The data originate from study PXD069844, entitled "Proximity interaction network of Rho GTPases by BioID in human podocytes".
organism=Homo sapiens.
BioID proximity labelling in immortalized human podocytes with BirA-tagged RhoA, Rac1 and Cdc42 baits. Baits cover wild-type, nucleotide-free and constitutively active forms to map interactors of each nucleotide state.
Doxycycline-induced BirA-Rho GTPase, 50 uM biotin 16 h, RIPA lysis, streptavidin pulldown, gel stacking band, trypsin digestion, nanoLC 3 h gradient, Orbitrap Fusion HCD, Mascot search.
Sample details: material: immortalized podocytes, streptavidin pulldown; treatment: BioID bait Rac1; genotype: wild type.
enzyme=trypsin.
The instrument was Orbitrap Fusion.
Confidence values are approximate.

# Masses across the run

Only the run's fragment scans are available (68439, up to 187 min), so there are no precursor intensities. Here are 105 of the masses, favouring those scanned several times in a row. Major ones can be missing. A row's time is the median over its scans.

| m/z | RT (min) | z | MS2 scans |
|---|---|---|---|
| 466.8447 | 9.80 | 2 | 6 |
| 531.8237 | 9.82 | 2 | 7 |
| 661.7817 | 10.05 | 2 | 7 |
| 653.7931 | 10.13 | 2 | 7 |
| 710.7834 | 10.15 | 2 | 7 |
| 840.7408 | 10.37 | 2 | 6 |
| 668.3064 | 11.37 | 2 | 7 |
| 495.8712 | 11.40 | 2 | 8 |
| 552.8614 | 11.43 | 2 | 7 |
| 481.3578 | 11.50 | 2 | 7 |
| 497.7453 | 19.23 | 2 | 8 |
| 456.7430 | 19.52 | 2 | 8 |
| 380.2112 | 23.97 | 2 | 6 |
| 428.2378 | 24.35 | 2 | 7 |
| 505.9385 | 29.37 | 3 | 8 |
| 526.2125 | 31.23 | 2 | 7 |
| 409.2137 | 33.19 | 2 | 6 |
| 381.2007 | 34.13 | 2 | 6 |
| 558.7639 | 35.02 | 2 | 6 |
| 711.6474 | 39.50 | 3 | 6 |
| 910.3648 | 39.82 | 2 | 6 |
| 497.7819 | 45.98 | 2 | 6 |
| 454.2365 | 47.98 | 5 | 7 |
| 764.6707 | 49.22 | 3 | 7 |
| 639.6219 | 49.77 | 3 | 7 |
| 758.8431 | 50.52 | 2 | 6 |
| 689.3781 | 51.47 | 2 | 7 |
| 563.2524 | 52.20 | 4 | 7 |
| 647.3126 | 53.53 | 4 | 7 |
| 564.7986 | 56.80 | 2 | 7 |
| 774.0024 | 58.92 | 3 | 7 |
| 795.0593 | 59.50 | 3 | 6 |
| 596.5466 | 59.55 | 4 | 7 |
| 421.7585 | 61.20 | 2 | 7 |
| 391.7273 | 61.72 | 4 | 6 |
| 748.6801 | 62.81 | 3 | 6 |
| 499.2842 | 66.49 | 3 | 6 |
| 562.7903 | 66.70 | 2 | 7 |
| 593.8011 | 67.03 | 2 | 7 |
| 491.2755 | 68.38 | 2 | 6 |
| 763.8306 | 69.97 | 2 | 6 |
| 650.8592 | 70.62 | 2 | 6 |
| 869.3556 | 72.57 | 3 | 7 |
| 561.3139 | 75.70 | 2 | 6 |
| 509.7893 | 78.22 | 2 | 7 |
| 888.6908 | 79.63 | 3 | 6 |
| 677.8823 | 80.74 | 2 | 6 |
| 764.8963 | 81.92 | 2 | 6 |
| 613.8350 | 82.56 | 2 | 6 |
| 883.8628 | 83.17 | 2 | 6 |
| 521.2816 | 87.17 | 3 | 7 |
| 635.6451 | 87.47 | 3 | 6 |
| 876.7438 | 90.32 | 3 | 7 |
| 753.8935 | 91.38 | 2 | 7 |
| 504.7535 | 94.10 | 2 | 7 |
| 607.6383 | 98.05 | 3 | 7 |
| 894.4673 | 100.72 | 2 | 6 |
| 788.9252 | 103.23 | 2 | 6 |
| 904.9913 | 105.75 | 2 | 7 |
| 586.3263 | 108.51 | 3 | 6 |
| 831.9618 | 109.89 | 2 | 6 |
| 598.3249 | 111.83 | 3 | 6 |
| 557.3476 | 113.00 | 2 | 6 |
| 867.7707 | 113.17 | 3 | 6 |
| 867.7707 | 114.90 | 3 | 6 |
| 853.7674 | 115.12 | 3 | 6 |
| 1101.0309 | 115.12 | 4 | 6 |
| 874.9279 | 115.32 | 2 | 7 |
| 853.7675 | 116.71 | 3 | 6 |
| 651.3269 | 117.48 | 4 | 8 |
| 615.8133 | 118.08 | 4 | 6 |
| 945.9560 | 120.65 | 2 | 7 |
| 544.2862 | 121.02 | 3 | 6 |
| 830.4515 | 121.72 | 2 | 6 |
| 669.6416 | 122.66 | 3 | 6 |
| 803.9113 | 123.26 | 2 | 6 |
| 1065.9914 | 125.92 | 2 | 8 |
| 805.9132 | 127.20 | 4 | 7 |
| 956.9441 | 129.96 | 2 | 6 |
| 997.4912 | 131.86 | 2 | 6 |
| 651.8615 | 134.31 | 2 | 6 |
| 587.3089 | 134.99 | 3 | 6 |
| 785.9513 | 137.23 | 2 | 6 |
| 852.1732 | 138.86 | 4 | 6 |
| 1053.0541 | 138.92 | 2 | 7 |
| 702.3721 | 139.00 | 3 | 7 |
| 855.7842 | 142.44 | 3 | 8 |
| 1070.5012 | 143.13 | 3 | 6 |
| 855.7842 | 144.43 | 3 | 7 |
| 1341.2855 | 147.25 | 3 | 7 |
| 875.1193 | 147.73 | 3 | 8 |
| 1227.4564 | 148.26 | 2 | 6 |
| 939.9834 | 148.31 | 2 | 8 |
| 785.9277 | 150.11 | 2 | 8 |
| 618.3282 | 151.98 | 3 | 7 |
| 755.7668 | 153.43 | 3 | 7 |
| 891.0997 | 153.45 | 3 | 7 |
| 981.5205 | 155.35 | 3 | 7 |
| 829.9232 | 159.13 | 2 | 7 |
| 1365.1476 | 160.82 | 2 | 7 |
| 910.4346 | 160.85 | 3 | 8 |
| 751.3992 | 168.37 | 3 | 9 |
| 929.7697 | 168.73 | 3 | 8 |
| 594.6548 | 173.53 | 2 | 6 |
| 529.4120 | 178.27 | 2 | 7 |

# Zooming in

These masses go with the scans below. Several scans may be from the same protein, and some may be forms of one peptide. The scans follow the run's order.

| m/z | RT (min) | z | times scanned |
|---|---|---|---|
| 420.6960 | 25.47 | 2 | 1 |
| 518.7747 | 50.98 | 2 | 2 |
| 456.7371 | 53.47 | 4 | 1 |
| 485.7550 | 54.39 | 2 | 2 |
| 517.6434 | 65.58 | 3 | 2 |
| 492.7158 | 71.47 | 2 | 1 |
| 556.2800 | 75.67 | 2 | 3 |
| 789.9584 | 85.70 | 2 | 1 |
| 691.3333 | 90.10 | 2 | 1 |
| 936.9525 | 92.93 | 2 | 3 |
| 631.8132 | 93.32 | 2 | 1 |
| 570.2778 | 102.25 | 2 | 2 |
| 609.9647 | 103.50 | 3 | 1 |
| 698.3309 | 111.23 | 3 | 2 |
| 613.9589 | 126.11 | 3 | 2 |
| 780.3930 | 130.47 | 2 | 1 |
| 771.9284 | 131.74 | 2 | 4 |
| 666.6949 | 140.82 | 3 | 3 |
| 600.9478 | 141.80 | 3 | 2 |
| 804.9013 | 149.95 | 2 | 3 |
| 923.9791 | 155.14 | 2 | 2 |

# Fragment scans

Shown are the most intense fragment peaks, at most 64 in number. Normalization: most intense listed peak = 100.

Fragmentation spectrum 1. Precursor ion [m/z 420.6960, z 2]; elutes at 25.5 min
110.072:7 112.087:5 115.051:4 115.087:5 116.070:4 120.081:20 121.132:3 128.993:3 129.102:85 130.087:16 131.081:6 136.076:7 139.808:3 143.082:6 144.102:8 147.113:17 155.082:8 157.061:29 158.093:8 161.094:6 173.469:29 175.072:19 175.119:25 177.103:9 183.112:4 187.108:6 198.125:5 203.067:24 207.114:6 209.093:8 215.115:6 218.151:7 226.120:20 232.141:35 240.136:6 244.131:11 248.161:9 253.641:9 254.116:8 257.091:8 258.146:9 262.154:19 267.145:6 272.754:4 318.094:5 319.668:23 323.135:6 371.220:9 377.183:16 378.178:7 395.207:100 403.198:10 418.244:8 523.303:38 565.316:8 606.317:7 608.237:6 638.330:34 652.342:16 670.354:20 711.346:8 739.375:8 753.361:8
Assignments:
mz,ion
112.087,R-NH3 immonium
136.076,Y immonium
158.093,y1-NH3
175.072,a2
175.119,y1
203.067,b2
215.115,y2-NH3
232.141,y2
244.131,DK internal
253.641,y4-NH3²⁺
262.154,y4²⁺
318.094,b3
319.668,y5²⁺
377.183,y6²⁺
378.178,y3-NH3
395.207,y3
523.303,y4
638.330,y5
753.361,y6
Proposed sequence: SDDKYGR (high, 99%)
Protein: Coatomer subunit delta (ARCN1, P48444)

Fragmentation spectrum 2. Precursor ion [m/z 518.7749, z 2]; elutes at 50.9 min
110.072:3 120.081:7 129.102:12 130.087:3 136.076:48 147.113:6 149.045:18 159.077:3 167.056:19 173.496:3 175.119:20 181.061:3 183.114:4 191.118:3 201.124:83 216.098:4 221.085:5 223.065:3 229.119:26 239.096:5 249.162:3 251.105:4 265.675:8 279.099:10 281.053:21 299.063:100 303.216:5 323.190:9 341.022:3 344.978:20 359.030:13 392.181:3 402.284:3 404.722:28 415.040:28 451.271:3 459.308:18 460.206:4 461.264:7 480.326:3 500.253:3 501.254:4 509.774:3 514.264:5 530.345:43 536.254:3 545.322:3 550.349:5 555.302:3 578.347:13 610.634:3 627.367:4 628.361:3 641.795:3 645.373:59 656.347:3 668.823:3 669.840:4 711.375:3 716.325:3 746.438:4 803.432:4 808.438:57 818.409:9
Assignments:
mz,ion
136.076,Y immonium
175.119,y1
201.124,a2
229.119,b2
251.105,YD-CO internal
265.675,y5²⁺
279.099,YD internal
303.216,y2
323.190,y6²⁺
392.181,b3
402.284,y3
404.722,y7²⁺
459.308,y4
461.264,y8²⁺
509.774,p-H2O²⁺
530.345,y5
627.367,y6-H2O
645.373,y6
716.325,b7-H2O
808.438,y7
Proposed sequence: DLYDAGVKR (high, 99%)
Protein: Annexin A2 (ANXA2, P07355) (or a close relative)

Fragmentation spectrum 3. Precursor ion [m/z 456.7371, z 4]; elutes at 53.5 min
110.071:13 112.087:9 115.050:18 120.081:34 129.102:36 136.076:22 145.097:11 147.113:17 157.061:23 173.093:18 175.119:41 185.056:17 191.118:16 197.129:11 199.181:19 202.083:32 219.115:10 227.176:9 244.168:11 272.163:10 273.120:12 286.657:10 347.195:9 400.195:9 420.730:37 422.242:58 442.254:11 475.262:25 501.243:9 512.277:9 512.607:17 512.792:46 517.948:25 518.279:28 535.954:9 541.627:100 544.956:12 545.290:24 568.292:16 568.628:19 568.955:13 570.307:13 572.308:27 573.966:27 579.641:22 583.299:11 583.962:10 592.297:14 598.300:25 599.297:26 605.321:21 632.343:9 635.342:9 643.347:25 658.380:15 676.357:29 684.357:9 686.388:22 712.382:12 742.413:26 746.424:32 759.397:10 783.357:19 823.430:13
Assignments:
mz,ion
112.087,R-NH3 immonium
120.081,F immonium
136.076,Y immonium
175.119,y1
185.056,b2-NH3
191.118,AF-CO internal
202.083,b2
219.115,AF internal
273.120,b3
347.195,y5²⁺
400.195,RQD internal
420.730,y6²⁺
442.254,y3-NH3
475.262,y11³⁺
512.792,y8²⁺
517.948,y12³⁺
518.279,y12³⁺+i
541.627,y13³⁺
570.307,y9²⁺
579.641,y14³⁺
605.321,y4-NH3
676.357,y5-NH3
712.382,y11²⁺
823.430,y6-NH3
Proposed sequence: SNAQRQDIAFAYQRR (high, 99%)
Protein: Annexin A2 (ANXA2, P07355)

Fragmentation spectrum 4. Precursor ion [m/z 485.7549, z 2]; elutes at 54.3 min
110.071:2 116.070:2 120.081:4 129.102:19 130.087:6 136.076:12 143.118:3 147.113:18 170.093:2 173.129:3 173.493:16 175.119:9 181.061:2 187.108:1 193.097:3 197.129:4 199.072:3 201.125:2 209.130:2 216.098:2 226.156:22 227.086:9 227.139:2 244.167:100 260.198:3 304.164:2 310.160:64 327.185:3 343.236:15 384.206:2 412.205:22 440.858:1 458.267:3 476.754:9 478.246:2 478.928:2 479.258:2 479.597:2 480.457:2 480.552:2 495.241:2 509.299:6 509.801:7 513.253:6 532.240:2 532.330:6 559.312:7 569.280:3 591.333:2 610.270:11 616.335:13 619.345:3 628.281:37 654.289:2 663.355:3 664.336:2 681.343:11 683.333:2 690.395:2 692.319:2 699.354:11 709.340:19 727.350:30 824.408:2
Assignments:
mz,ion
129.102,y1-H2O
130.087,y1-NH3
147.113,y1
197.129,VP internal
226.156,y2-H2O
227.139,y2-NH3
244.167,y2
327.185,a1
343.236,y3
384.206,a2
412.205,b2
458.267,y4
476.754,p-H2O²⁺
495.241,b3-H2O
513.253,b3
559.312,y5
610.270,b4-H2O
616.335,y6
628.281,b4
699.354,a5
709.340,b5-H2O
727.350,b5
824.408,b6
Proposed sequence: K(bio)GTDVPK (fairly high, 90%)
Protein: Annexin A2 (ANXA2, P07355) (or a close relative)

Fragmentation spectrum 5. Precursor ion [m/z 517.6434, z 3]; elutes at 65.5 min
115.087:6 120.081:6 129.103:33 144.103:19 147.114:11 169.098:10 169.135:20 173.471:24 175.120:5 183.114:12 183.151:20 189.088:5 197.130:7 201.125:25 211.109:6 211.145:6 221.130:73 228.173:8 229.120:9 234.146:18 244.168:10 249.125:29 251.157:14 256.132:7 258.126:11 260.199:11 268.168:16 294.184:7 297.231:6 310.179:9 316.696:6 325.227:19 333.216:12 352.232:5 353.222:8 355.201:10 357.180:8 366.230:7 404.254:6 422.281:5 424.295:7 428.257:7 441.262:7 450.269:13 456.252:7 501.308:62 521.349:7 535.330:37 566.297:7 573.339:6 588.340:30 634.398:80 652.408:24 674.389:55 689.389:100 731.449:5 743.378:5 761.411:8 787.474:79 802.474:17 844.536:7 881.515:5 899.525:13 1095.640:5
Assignments:
mz,ion
129.103,y1-H2O
147.114,y1
169.098,PA internal
169.135,PV-CO internal
183.151,PI-CO internal
189.088,TS internal
197.130,PV internal
201.125,a2
211.109,b2-H2O
211.145,PI internal
228.173,VK internal
229.120,b2
234.146,y2
251.157,y5²⁺
256.132,SPA internal
268.168,b5-H2O²⁺
294.184,PVP internal
310.179,b3-H2O
325.227,VKP internal
333.216,y3
355.201,SPAV internal
357.180,TSPA internal
366.230,b7-H2O²⁺
404.254,y4
422.281,KPVP internal
424.295,VVKP internal
441.262,y9-H2O²⁺
450.269,y9²⁺
501.308,y5
535.330,b5-H2O
588.340,y6
634.398,b6-H2O
652.408,b6
689.389,y7
731.449,b7-H2O
802.474,y8
844.536,b8-H2O
881.515,y9-H2O
899.525,y9
1095.640,y11
Proposed sequence: EVVKPVPITSPAVSK (high, 99%)
Protein: PDZ and LIM domain protein 5 (PDLIM5, Q96HC4)

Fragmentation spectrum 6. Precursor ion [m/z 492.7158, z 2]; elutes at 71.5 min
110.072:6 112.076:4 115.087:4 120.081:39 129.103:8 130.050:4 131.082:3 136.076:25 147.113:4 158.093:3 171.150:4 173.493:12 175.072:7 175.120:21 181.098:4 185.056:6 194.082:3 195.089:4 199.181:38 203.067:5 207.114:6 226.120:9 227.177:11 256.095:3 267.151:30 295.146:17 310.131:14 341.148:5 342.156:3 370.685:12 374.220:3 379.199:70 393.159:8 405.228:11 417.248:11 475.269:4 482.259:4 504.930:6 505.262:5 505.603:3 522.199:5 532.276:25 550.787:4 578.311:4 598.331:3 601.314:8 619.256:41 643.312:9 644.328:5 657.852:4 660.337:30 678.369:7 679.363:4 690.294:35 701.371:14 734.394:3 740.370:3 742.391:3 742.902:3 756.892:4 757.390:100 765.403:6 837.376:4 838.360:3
Assignments:
mz,ion
120.081,F immonium
158.093,y1-NH3
175.120,y1
267.151,a2
295.146,b2
310.131,y5²⁺
393.159,y3
522.199,y4
619.256,y5
690.294,y6
Proposed sequence: FFAPEC(cm)GR (high, 99%)
Protein: PDZ and LIM domain protein 5 (PDLIM5, Q96HC4)

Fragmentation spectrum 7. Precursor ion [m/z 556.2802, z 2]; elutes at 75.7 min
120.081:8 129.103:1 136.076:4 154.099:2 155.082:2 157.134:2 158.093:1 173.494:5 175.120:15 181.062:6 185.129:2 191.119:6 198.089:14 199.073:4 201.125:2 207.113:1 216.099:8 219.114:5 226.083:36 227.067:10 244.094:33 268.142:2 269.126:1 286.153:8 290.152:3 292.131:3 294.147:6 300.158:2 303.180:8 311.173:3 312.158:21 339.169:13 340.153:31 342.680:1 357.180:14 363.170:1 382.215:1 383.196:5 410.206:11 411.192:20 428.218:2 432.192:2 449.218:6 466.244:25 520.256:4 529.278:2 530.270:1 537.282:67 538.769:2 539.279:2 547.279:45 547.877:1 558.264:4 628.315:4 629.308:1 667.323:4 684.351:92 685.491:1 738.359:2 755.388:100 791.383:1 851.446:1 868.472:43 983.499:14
Assignments:
mz,ion
120.081,F immonium
136.076,Y immonium
157.134,IA-CO internal
158.093,y1-NH3
175.120,y1
185.129,IA internal
191.119,AF-CO internal
216.099,a2
219.114,AF internal
226.083,b2-H2O
227.067,b2-NH3
244.094,b2
286.153,y2-NH3
290.152,AFA internal
292.131,YQ internal
300.158,DIA internal
303.180,y2
339.169,b3-H2O
340.153,b3-NH3
342.680,y5²⁺
357.180,b3
363.170,AYQ internal
410.206,b4-H2O
411.192,b4-NH3
428.218,b4
449.218,y3-NH3
466.244,y3
520.256,y4-NH3
537.282,y4
547.279,p-H2O²⁺
558.264,b5-NH3
628.315,b6-H2O
667.323,y5-NH3
684.351,y5
738.359,y6-NH3
755.388,y6
791.383,b7-H2O
851.446,y7-NH3
868.472,y7
983.499,y8
Proposed sequence: QDIAFAYQR (high, 99%)
Protein: Annexin A2 (ANXA2, P07355)

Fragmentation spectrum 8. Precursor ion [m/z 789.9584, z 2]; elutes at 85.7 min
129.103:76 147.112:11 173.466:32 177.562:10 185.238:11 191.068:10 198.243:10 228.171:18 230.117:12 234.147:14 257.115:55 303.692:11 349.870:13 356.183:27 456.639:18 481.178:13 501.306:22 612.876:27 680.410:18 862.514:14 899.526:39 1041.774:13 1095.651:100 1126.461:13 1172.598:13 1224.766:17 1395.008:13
Against scan 5, this peptide measures about 27.99 Da heavier. Recurring here: scan 5's y1, y2, y5, y9 and y11. Shifted by that mass: that scan's b2 to 257.115, b6 to 680.410.
Assignments:
mz,ion
129.103,y1-H2O
147.112,y1
228.171,VK internal
234.147,y2
257.115,b2
356.183,b3
501.306,y5
680.410,b6
899.526,y9
1095.651,y11
Proposed sequence: (fo)-EVVKPVPITSPAVSK (fairly high, 85%); else another sequence or form (very low, 15%)
Protein: PDZ and LIM domain protein 5 (PDLIM5, Q96HC4)

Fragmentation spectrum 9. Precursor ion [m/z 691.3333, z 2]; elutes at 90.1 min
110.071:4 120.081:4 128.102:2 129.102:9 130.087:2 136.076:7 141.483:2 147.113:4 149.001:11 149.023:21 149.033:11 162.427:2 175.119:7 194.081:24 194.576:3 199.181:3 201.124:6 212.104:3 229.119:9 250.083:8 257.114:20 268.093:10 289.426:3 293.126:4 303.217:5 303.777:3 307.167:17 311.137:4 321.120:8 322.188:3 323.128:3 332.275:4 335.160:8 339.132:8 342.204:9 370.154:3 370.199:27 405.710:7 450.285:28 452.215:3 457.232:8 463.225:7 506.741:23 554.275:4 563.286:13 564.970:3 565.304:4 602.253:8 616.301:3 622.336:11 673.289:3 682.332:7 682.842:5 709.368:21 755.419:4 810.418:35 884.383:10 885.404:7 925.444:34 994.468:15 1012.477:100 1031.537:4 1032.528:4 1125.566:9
Assignments:
mz,ion
120.081,F immonium
129.102,y1-H2O
130.087,y1-NH3
147.113,y1
201.124,IS internal
229.119,a2
257.114,b2
303.217,y2
342.204,a3
370.199,b3
405.710,y7²⁺
450.285,y3
457.232,b4
463.225,y8²⁺
506.741,y9²⁺
554.275,y10-H2O²⁺
563.286,y10²⁺
565.304,y4
622.336,y5
682.332,p-H2O²⁺
709.368,y6
810.418,y7
925.444,y8
994.468,y9-H2O
1012.477,y9
1125.566,y10
Proposed sequence: (fo)-DIISDTSGDFRK (fairly high, 85%); else another sequence or form (very low, 15%)
Protein: Annexin A2 (ANXA2, P07355) (or a close relative)

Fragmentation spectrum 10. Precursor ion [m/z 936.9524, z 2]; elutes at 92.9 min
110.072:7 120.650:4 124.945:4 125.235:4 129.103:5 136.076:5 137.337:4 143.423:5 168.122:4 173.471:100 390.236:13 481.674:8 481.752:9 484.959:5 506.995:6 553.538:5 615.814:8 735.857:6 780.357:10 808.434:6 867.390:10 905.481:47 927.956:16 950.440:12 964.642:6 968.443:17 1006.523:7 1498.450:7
Assignments:
mz,ion
110.072,H immonium
129.103,y1-H2O
136.076,Y immonium
390.236,y4
615.814,y12²⁺
780.357,b7
808.434,y8
867.390,b8
905.481,y9
927.956,p-H2O²⁺
950.440,b9-H2O
968.443,b9
1006.523,y10
Proposed sequence: (fo)-LSLEGDHSTPPSAYGSVK (very low, 25%); else LS(fo)LEGDHSTPPSAYGSVK (very low, 5%); else another sequence or form (medium, 70%)
The site of the modification is ambiguous.
Protein: Annexin A2 (ANXA2, P07355) (or a close relative), if the peptide is right

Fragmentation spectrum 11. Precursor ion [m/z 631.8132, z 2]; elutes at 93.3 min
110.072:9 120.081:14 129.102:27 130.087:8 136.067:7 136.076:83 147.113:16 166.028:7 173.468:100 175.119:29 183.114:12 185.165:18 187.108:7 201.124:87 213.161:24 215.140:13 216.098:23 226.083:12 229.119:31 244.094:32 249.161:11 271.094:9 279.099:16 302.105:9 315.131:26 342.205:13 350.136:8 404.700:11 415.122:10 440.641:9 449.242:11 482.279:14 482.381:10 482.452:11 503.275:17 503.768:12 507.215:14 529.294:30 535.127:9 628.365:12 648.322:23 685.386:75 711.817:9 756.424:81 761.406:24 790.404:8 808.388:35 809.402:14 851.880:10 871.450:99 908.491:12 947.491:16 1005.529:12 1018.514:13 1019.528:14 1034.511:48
Relative to scan 2, this peptide measures about 226.08 Da heavier. Shared peaks include that scan's b2 and y1. Moved by the same mass: that scan's y2 to 529.294, y3 to 628.365, y4 to 685.386, y5 to 756.424, y6 to 871.450.
Assignments:
mz,ion
136.076,Y immonium
175.119,y1
201.124,a2
229.119,b2
244.094,DAG internal
279.099,YD internal
350.136,YDA internal
507.215,b4
529.294,y2
628.365,y3
685.386,y4
756.424,y5
871.450,y6
1034.511,y7
Proposed sequence: DLYDAGVK(bio)R (fairly high, 90%)
Protein: Annexin A2 (ANXA2, P07355) (or a close relative)

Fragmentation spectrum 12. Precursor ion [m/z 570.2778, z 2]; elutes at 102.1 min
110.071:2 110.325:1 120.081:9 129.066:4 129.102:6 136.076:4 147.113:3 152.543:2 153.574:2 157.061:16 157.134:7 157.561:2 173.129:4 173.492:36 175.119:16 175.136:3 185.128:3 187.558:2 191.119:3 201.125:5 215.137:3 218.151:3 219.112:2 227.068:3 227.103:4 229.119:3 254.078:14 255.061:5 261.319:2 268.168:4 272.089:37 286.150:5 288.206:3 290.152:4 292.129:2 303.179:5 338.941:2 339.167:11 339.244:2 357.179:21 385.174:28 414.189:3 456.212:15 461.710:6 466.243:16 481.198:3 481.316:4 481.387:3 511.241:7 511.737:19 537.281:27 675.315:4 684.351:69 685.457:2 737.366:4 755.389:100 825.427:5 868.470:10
Against scan 7, the neutral mass is about 28.00 Da heavier. Recurring here: that scan's y1, y2, y3, y4, y5, y6 and y7. Moved by the same mass: scan 7's b2 to 272.089, b3 to 385.174, b4 to 456.212.
Assignments:
mz,ion
120.081,F immonium
129.066,a1
136.076,Y immonium
157.061,b1
157.134,IA-CO internal
175.119,y1
185.128,IA internal
191.119,AF-CO internal
201.125,DI-CO internal
219.112,AF internal
229.119,DI internal
254.078,b2-H2O
255.061,b2-NH3
272.089,b2
286.150,y2-NH3
290.152,AFA internal
292.129,YQ internal
303.179,y2
357.179,a3
385.174,b3
456.212,b4
466.243,y3
537.281,y4
684.351,y5
755.389,y6
868.470,y7
Proposed sequence: (fo)-QDIAFAYQR (fairly high, 90%)
Protein: Annexin A2 (ANXA2, P07355)

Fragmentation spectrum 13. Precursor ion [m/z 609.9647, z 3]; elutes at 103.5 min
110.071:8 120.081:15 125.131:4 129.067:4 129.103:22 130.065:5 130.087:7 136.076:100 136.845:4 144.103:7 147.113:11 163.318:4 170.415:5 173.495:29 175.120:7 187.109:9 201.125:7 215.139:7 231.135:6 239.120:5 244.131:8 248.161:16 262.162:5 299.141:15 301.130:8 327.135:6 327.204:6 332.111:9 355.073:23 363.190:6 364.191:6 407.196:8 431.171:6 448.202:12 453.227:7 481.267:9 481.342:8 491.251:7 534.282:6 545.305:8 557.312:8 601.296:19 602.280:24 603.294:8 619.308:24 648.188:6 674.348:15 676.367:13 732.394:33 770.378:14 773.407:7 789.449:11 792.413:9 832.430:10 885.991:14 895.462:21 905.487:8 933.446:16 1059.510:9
Assignments:
mz,ion
129.103,y1-H2O
130.087,y1-NH3
136.076,Y immonium
147.113,y1
201.125,SL internal
231.135,y2-NH3
244.131,GK(cm) internal
248.161,y2
299.141,YY-CO internal
327.135,YY internal
363.190,y3
364.191,SLY internal
407.196,b3
491.251,y4
601.296,y5-H2O
602.280,y5-NH3
619.308,y5
732.394,y6
770.378,b6
895.462,y7
933.446,b7
Proposed sequence: YGK(cm)SLYYYIQQDTK (medium, 70%); else another sequence or form (very low, 30%)
Protein: Annexin A2 (ANXA2, P07355) (or a close relative), if the peptide is right

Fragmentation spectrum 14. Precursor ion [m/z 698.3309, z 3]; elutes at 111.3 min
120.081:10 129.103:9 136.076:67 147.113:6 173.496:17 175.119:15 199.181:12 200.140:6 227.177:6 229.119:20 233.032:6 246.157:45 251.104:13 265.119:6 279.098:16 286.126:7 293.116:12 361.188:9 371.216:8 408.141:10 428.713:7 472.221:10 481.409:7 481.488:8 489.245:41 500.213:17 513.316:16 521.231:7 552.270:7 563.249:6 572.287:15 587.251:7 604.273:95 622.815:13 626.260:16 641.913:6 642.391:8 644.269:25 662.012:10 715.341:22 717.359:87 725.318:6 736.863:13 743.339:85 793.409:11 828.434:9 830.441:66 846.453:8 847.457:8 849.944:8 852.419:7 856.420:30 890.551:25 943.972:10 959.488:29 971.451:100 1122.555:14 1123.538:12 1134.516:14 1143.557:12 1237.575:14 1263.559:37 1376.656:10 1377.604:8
Assignments:
mz,ion
136.076,Y immonium
175.119,y1
199.181,LI-CO internal
227.177,LI internal
229.119,ID internal
246.157,y2
251.104,DY-CO internal
265.119,YE-CO internal
279.098,DY internal
293.116,YE internal
361.188,y3
408.141,DYE internal
428.713,b8²⁺
472.221,y4-NH3
489.245,y4
500.213,b4
521.231,IDYE internal
587.251,y5-NH3
604.273,y5
626.260,b6-H2O
644.269,b6
715.341,a7
717.359,y6
743.339,b7
830.441,y7
856.420,b8
959.488,y8
971.451,b9
1122.555,y9
1134.516,b10
1237.575,y10
1263.559,b11
1376.656,b12
Proposed sequence: (fo)-RAEDGSVIDYELIDQDAR (medium, 75%); else another sequence or form (very low, 25%)
Protein: Annexin A2 (ANXA2, P07355), if the peptide is right

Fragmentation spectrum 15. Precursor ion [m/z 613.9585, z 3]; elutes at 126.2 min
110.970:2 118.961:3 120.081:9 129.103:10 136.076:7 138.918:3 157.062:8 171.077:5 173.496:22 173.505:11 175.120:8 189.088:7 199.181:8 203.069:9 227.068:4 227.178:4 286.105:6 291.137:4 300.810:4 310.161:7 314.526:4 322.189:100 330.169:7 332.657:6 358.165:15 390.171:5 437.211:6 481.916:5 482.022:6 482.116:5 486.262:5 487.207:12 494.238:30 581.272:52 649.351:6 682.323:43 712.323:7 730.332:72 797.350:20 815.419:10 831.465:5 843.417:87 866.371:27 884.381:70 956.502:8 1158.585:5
Assignments:
mz,ion
120.081,F immonium
171.077,TS-H2O internal
175.120,y1
189.088,TS internal
199.181,II-CO internal
203.069,SD internal
227.068,b2-H2O
227.178,II internal
291.137,y5²⁺
322.189,y2
330.169,a3
332.657,y6-H2O²⁺
358.165,b3
390.171,y7-H2O²⁺
437.211,y3
486.262,DLEK internal
487.207,b4
494.238,y4
581.272,y5
682.323,y6
712.323,b6-H2O
730.332,b6
797.350,y7
815.419,a7
843.417,b7
866.371,y8-H2O
884.381,y8
956.502,b8
Proposed sequence: (fo)-TDLEKDIISDTSGDFR (fairly high, 90%)
Protein: Annexin A2 (ANXA2, P07355) (or a close relative)

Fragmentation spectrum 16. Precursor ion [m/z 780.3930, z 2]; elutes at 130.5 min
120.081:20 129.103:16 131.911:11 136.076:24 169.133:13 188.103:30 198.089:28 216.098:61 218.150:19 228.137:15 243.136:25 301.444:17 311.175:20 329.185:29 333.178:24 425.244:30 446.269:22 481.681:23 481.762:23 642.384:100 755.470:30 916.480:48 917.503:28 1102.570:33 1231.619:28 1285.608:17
Assignments:
mz,ion
129.103,y1-H2O
188.103,a2
198.089,b2-H2O
216.098,b2
218.150,y2
243.136,LE internal
311.175,b3-H2O
329.185,b3
333.178,y3
425.244,PVID internal
446.269,y4
642.384,y6
755.470,y7
916.480,y8
1102.570,y9
1231.619,y10
Proposed sequence: NTLEWC(cm)LPVIDAK (high, 99%)
Protein: Coatomer subunit delta (ARCN1, P48444)

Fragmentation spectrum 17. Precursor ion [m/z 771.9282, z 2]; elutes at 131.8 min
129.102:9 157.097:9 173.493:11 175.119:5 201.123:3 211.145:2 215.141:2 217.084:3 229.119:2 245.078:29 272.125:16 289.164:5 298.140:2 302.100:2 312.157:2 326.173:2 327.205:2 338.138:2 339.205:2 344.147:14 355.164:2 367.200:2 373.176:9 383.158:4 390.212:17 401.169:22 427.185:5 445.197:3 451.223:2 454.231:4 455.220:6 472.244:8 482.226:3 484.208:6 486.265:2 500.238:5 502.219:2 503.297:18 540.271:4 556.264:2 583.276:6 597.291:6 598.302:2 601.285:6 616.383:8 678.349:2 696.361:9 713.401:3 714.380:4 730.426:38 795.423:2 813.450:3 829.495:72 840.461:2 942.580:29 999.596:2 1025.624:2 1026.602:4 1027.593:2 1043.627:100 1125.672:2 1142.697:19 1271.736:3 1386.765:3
Assignments:
mz,ion
129.102,a2
157.097,b2
175.119,y1
201.123,VT internal
215.141,TI internal
217.084,DE-CO internal
229.119,EV internal
245.078,DE internal
272.125,b3
289.164,y2
327.205,IVN internal
344.147,VDE internal
373.176,a4
383.158,b4-H2O
390.212,y3
401.169,b4
445.197,DEVT internal
472.244,a5
482.226,b5-H2O
486.265,y4-NH3
500.238,b5
503.297,y4
583.276,b6-H2O
601.285,b6
616.383,y5
696.361,b7-H2O
713.401,y6-NH3
730.426,y6
795.423,b8-H2O
829.495,y7
942.580,y8
1025.624,y9-H2O
1026.602,y9-NH3
1043.627,y9
1125.672,y10-NH3
1142.697,y10
1271.736,y11
1386.765,y12
Proposed sequence: GVDEVTIVNILTNR (high, 99%)
Protein: Annexin A2 (ANXA2, P07355)

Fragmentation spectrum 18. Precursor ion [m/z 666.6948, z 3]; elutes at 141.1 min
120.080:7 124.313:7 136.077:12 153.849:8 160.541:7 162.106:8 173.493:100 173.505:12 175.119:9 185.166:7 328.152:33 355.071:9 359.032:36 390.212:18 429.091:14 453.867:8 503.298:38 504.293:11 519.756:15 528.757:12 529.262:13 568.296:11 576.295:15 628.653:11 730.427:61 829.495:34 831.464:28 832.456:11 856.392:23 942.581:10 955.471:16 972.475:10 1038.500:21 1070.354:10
Against scan 17, the neutral mass is about 455.22 Da heavier. Shared peaks include scan 17's y1, y3, y4, y6, y7 and y8. Shifted by that mass: scan 17's b4 to 856.392 (b6 here), b5 to 955.471 (b7 here).
Assignments:
mz,ion
175.119,y1
390.212,y3
503.298,y4
519.756,b8-H2O²⁺
528.757,b8²⁺
529.262,b8²⁺+i
576.295,b9-H2O²⁺
730.427,y6
829.495,y7
856.392,b6
942.581,y8
955.471,b7
1038.500,b8-H2O
Proposed sequence: TK(bio)GVDEVTIVNILTNR (low, 55%); else another sequence or form (low, 45%)
Protein: Annexin A2 (ANXA2, P07355), if the peptide is right

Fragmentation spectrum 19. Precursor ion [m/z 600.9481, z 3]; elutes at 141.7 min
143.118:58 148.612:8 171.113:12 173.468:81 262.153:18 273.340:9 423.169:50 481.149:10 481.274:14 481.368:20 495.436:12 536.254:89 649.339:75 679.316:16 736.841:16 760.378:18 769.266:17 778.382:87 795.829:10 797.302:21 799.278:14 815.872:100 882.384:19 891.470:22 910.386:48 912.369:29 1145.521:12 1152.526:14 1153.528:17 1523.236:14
Assignments:
mz,ion
143.118,a2
171.113,b2
262.153,y2
423.169,y3
536.254,y4
649.339,y5
679.316,y11²⁺
736.841,y12²⁺
760.378,y6-H2O
778.382,y6
797.302,b8
815.872,y14²⁺
882.384,a9
891.470,y7
910.386,b9
1152.526,b11
1153.528,b11+i
Proposed sequence: GLGTDEDSLIEIIC(cm)SR, carrying a sodium ion in place of a proton (+21.982 Da) at an undetermined site (fairly high, 90%)
Protein: Annexin A2 (ANXA2, P07355) (or a close relative)

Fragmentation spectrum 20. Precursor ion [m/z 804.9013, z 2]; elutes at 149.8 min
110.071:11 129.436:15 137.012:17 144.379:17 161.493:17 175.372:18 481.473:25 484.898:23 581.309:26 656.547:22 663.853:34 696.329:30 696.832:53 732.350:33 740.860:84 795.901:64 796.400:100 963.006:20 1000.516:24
Assignments: no ion series assigned
Proposed sequence: unknown

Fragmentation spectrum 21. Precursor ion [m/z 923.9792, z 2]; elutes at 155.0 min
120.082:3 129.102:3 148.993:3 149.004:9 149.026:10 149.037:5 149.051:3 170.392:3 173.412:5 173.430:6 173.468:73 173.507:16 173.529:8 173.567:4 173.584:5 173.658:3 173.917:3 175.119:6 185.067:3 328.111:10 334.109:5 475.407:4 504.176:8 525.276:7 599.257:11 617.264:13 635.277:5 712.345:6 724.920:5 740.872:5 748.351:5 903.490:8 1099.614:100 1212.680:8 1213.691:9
Assignments:
mz,ion
120.082,F immonium
175.119,y1
334.109,b3
504.176,b5-H2O
617.264,b6-H2O
635.277,b6
748.351,b7
903.490,y7
1099.614,y9
1212.680,y10
1213.691,y10+i
Proposed sequence: C(cm)TATSLIPVGPIQWFR (fairly high, 90%)
Protein: Tyrosine-protein phosphatase non-receptor type substrate 1 (SIRPA, P78324)

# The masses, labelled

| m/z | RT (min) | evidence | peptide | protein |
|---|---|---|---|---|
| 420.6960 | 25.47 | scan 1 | SDDKYGR | ARCN1 |
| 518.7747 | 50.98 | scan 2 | DLYDAGVKR | ANXA2 (or a close relative) |
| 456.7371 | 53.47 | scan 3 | SNAQRQDIAFAYQRR | ANXA2 |
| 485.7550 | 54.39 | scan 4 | K(bio)GTDVPK | ANXA2 (or a close relative) |
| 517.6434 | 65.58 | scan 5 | EVVKPVPITSPAVSK | PDLIM5 |
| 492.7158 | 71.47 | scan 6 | FFAPEC(cm)GR | PDLIM5 |
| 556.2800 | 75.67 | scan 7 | QDIAFAYQR | ANXA2 |
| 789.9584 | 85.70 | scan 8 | (fo)-EVVKPVPITSPAVSK | PDLIM5 |
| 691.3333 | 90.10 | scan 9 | (fo)-DIISDTSGDFRK | ANXA2 (or a close relative) |
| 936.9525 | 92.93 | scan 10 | (fo)-LSLEGDHSTPPSAYGSVK (only a guess) | ANXA2 (or a close relative), if the peptide is right |
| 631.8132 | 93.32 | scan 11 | DLYDAGVK(bio)R | ANXA2 (or a close relative) |
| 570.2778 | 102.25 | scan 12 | (fo)-QDIAFAYQR | ANXA2 |
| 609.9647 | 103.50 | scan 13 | YGK(cm)SLYYYIQQDTK (uncertain) | ANXA2 (or a close relative), if the peptide is right |
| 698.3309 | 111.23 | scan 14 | (fo)-RAEDGSVIDYELIDQDAR (uncertain) | ANXA2, if the peptide is right |
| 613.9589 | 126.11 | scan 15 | (fo)-TDLEKDIISDTSGDFR | ANXA2 (or a close relative) |
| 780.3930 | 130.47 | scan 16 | NTLEWC(cm)LPVIDAK | ARCN1 |
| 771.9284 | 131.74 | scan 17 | GVDEVTIVNILTNR | ANXA2 |
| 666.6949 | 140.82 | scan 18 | TK(bio)GVDEVTIVNILTNR (uncertain) | ANXA2, if the peptide is right |
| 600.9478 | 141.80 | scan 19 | GLGTDEDSLIEIIC(cm)SR with a sodium ion in place of a proton (+21.982 Da) (unlocalised) | ANXA2 (or a close relative) |
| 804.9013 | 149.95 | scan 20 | unknown | - |
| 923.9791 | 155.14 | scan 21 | C(cm)TATSLIPVGPIQWFR | SIRPA |

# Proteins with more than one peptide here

- Scans 1 and 16: 2 peptides of Coatomer subunit delta (ARCN1, P48444). These scans cover residues 306-312 and 436-448 of its 511 residues.
- Scans 2, 3, 4, 7, 9, 11, 12, 15, 17 and 19: 8 peptides of Annexin A2 (ANXA2, P07355). These scans cover residues 50-78, 120-135, 153-169 and 197-212 of its 339 residues. 5 of the peptides could also come from a close relative. Scans 10, 13, 14 and 18 may belong here too.
- Scans 5, 6 and 8: 2 peptides of PDZ and LIM domain protein 5 (PDLIM5, Q96HC4). These scans cover residues 102-116 and 474-481 of its 596 residues.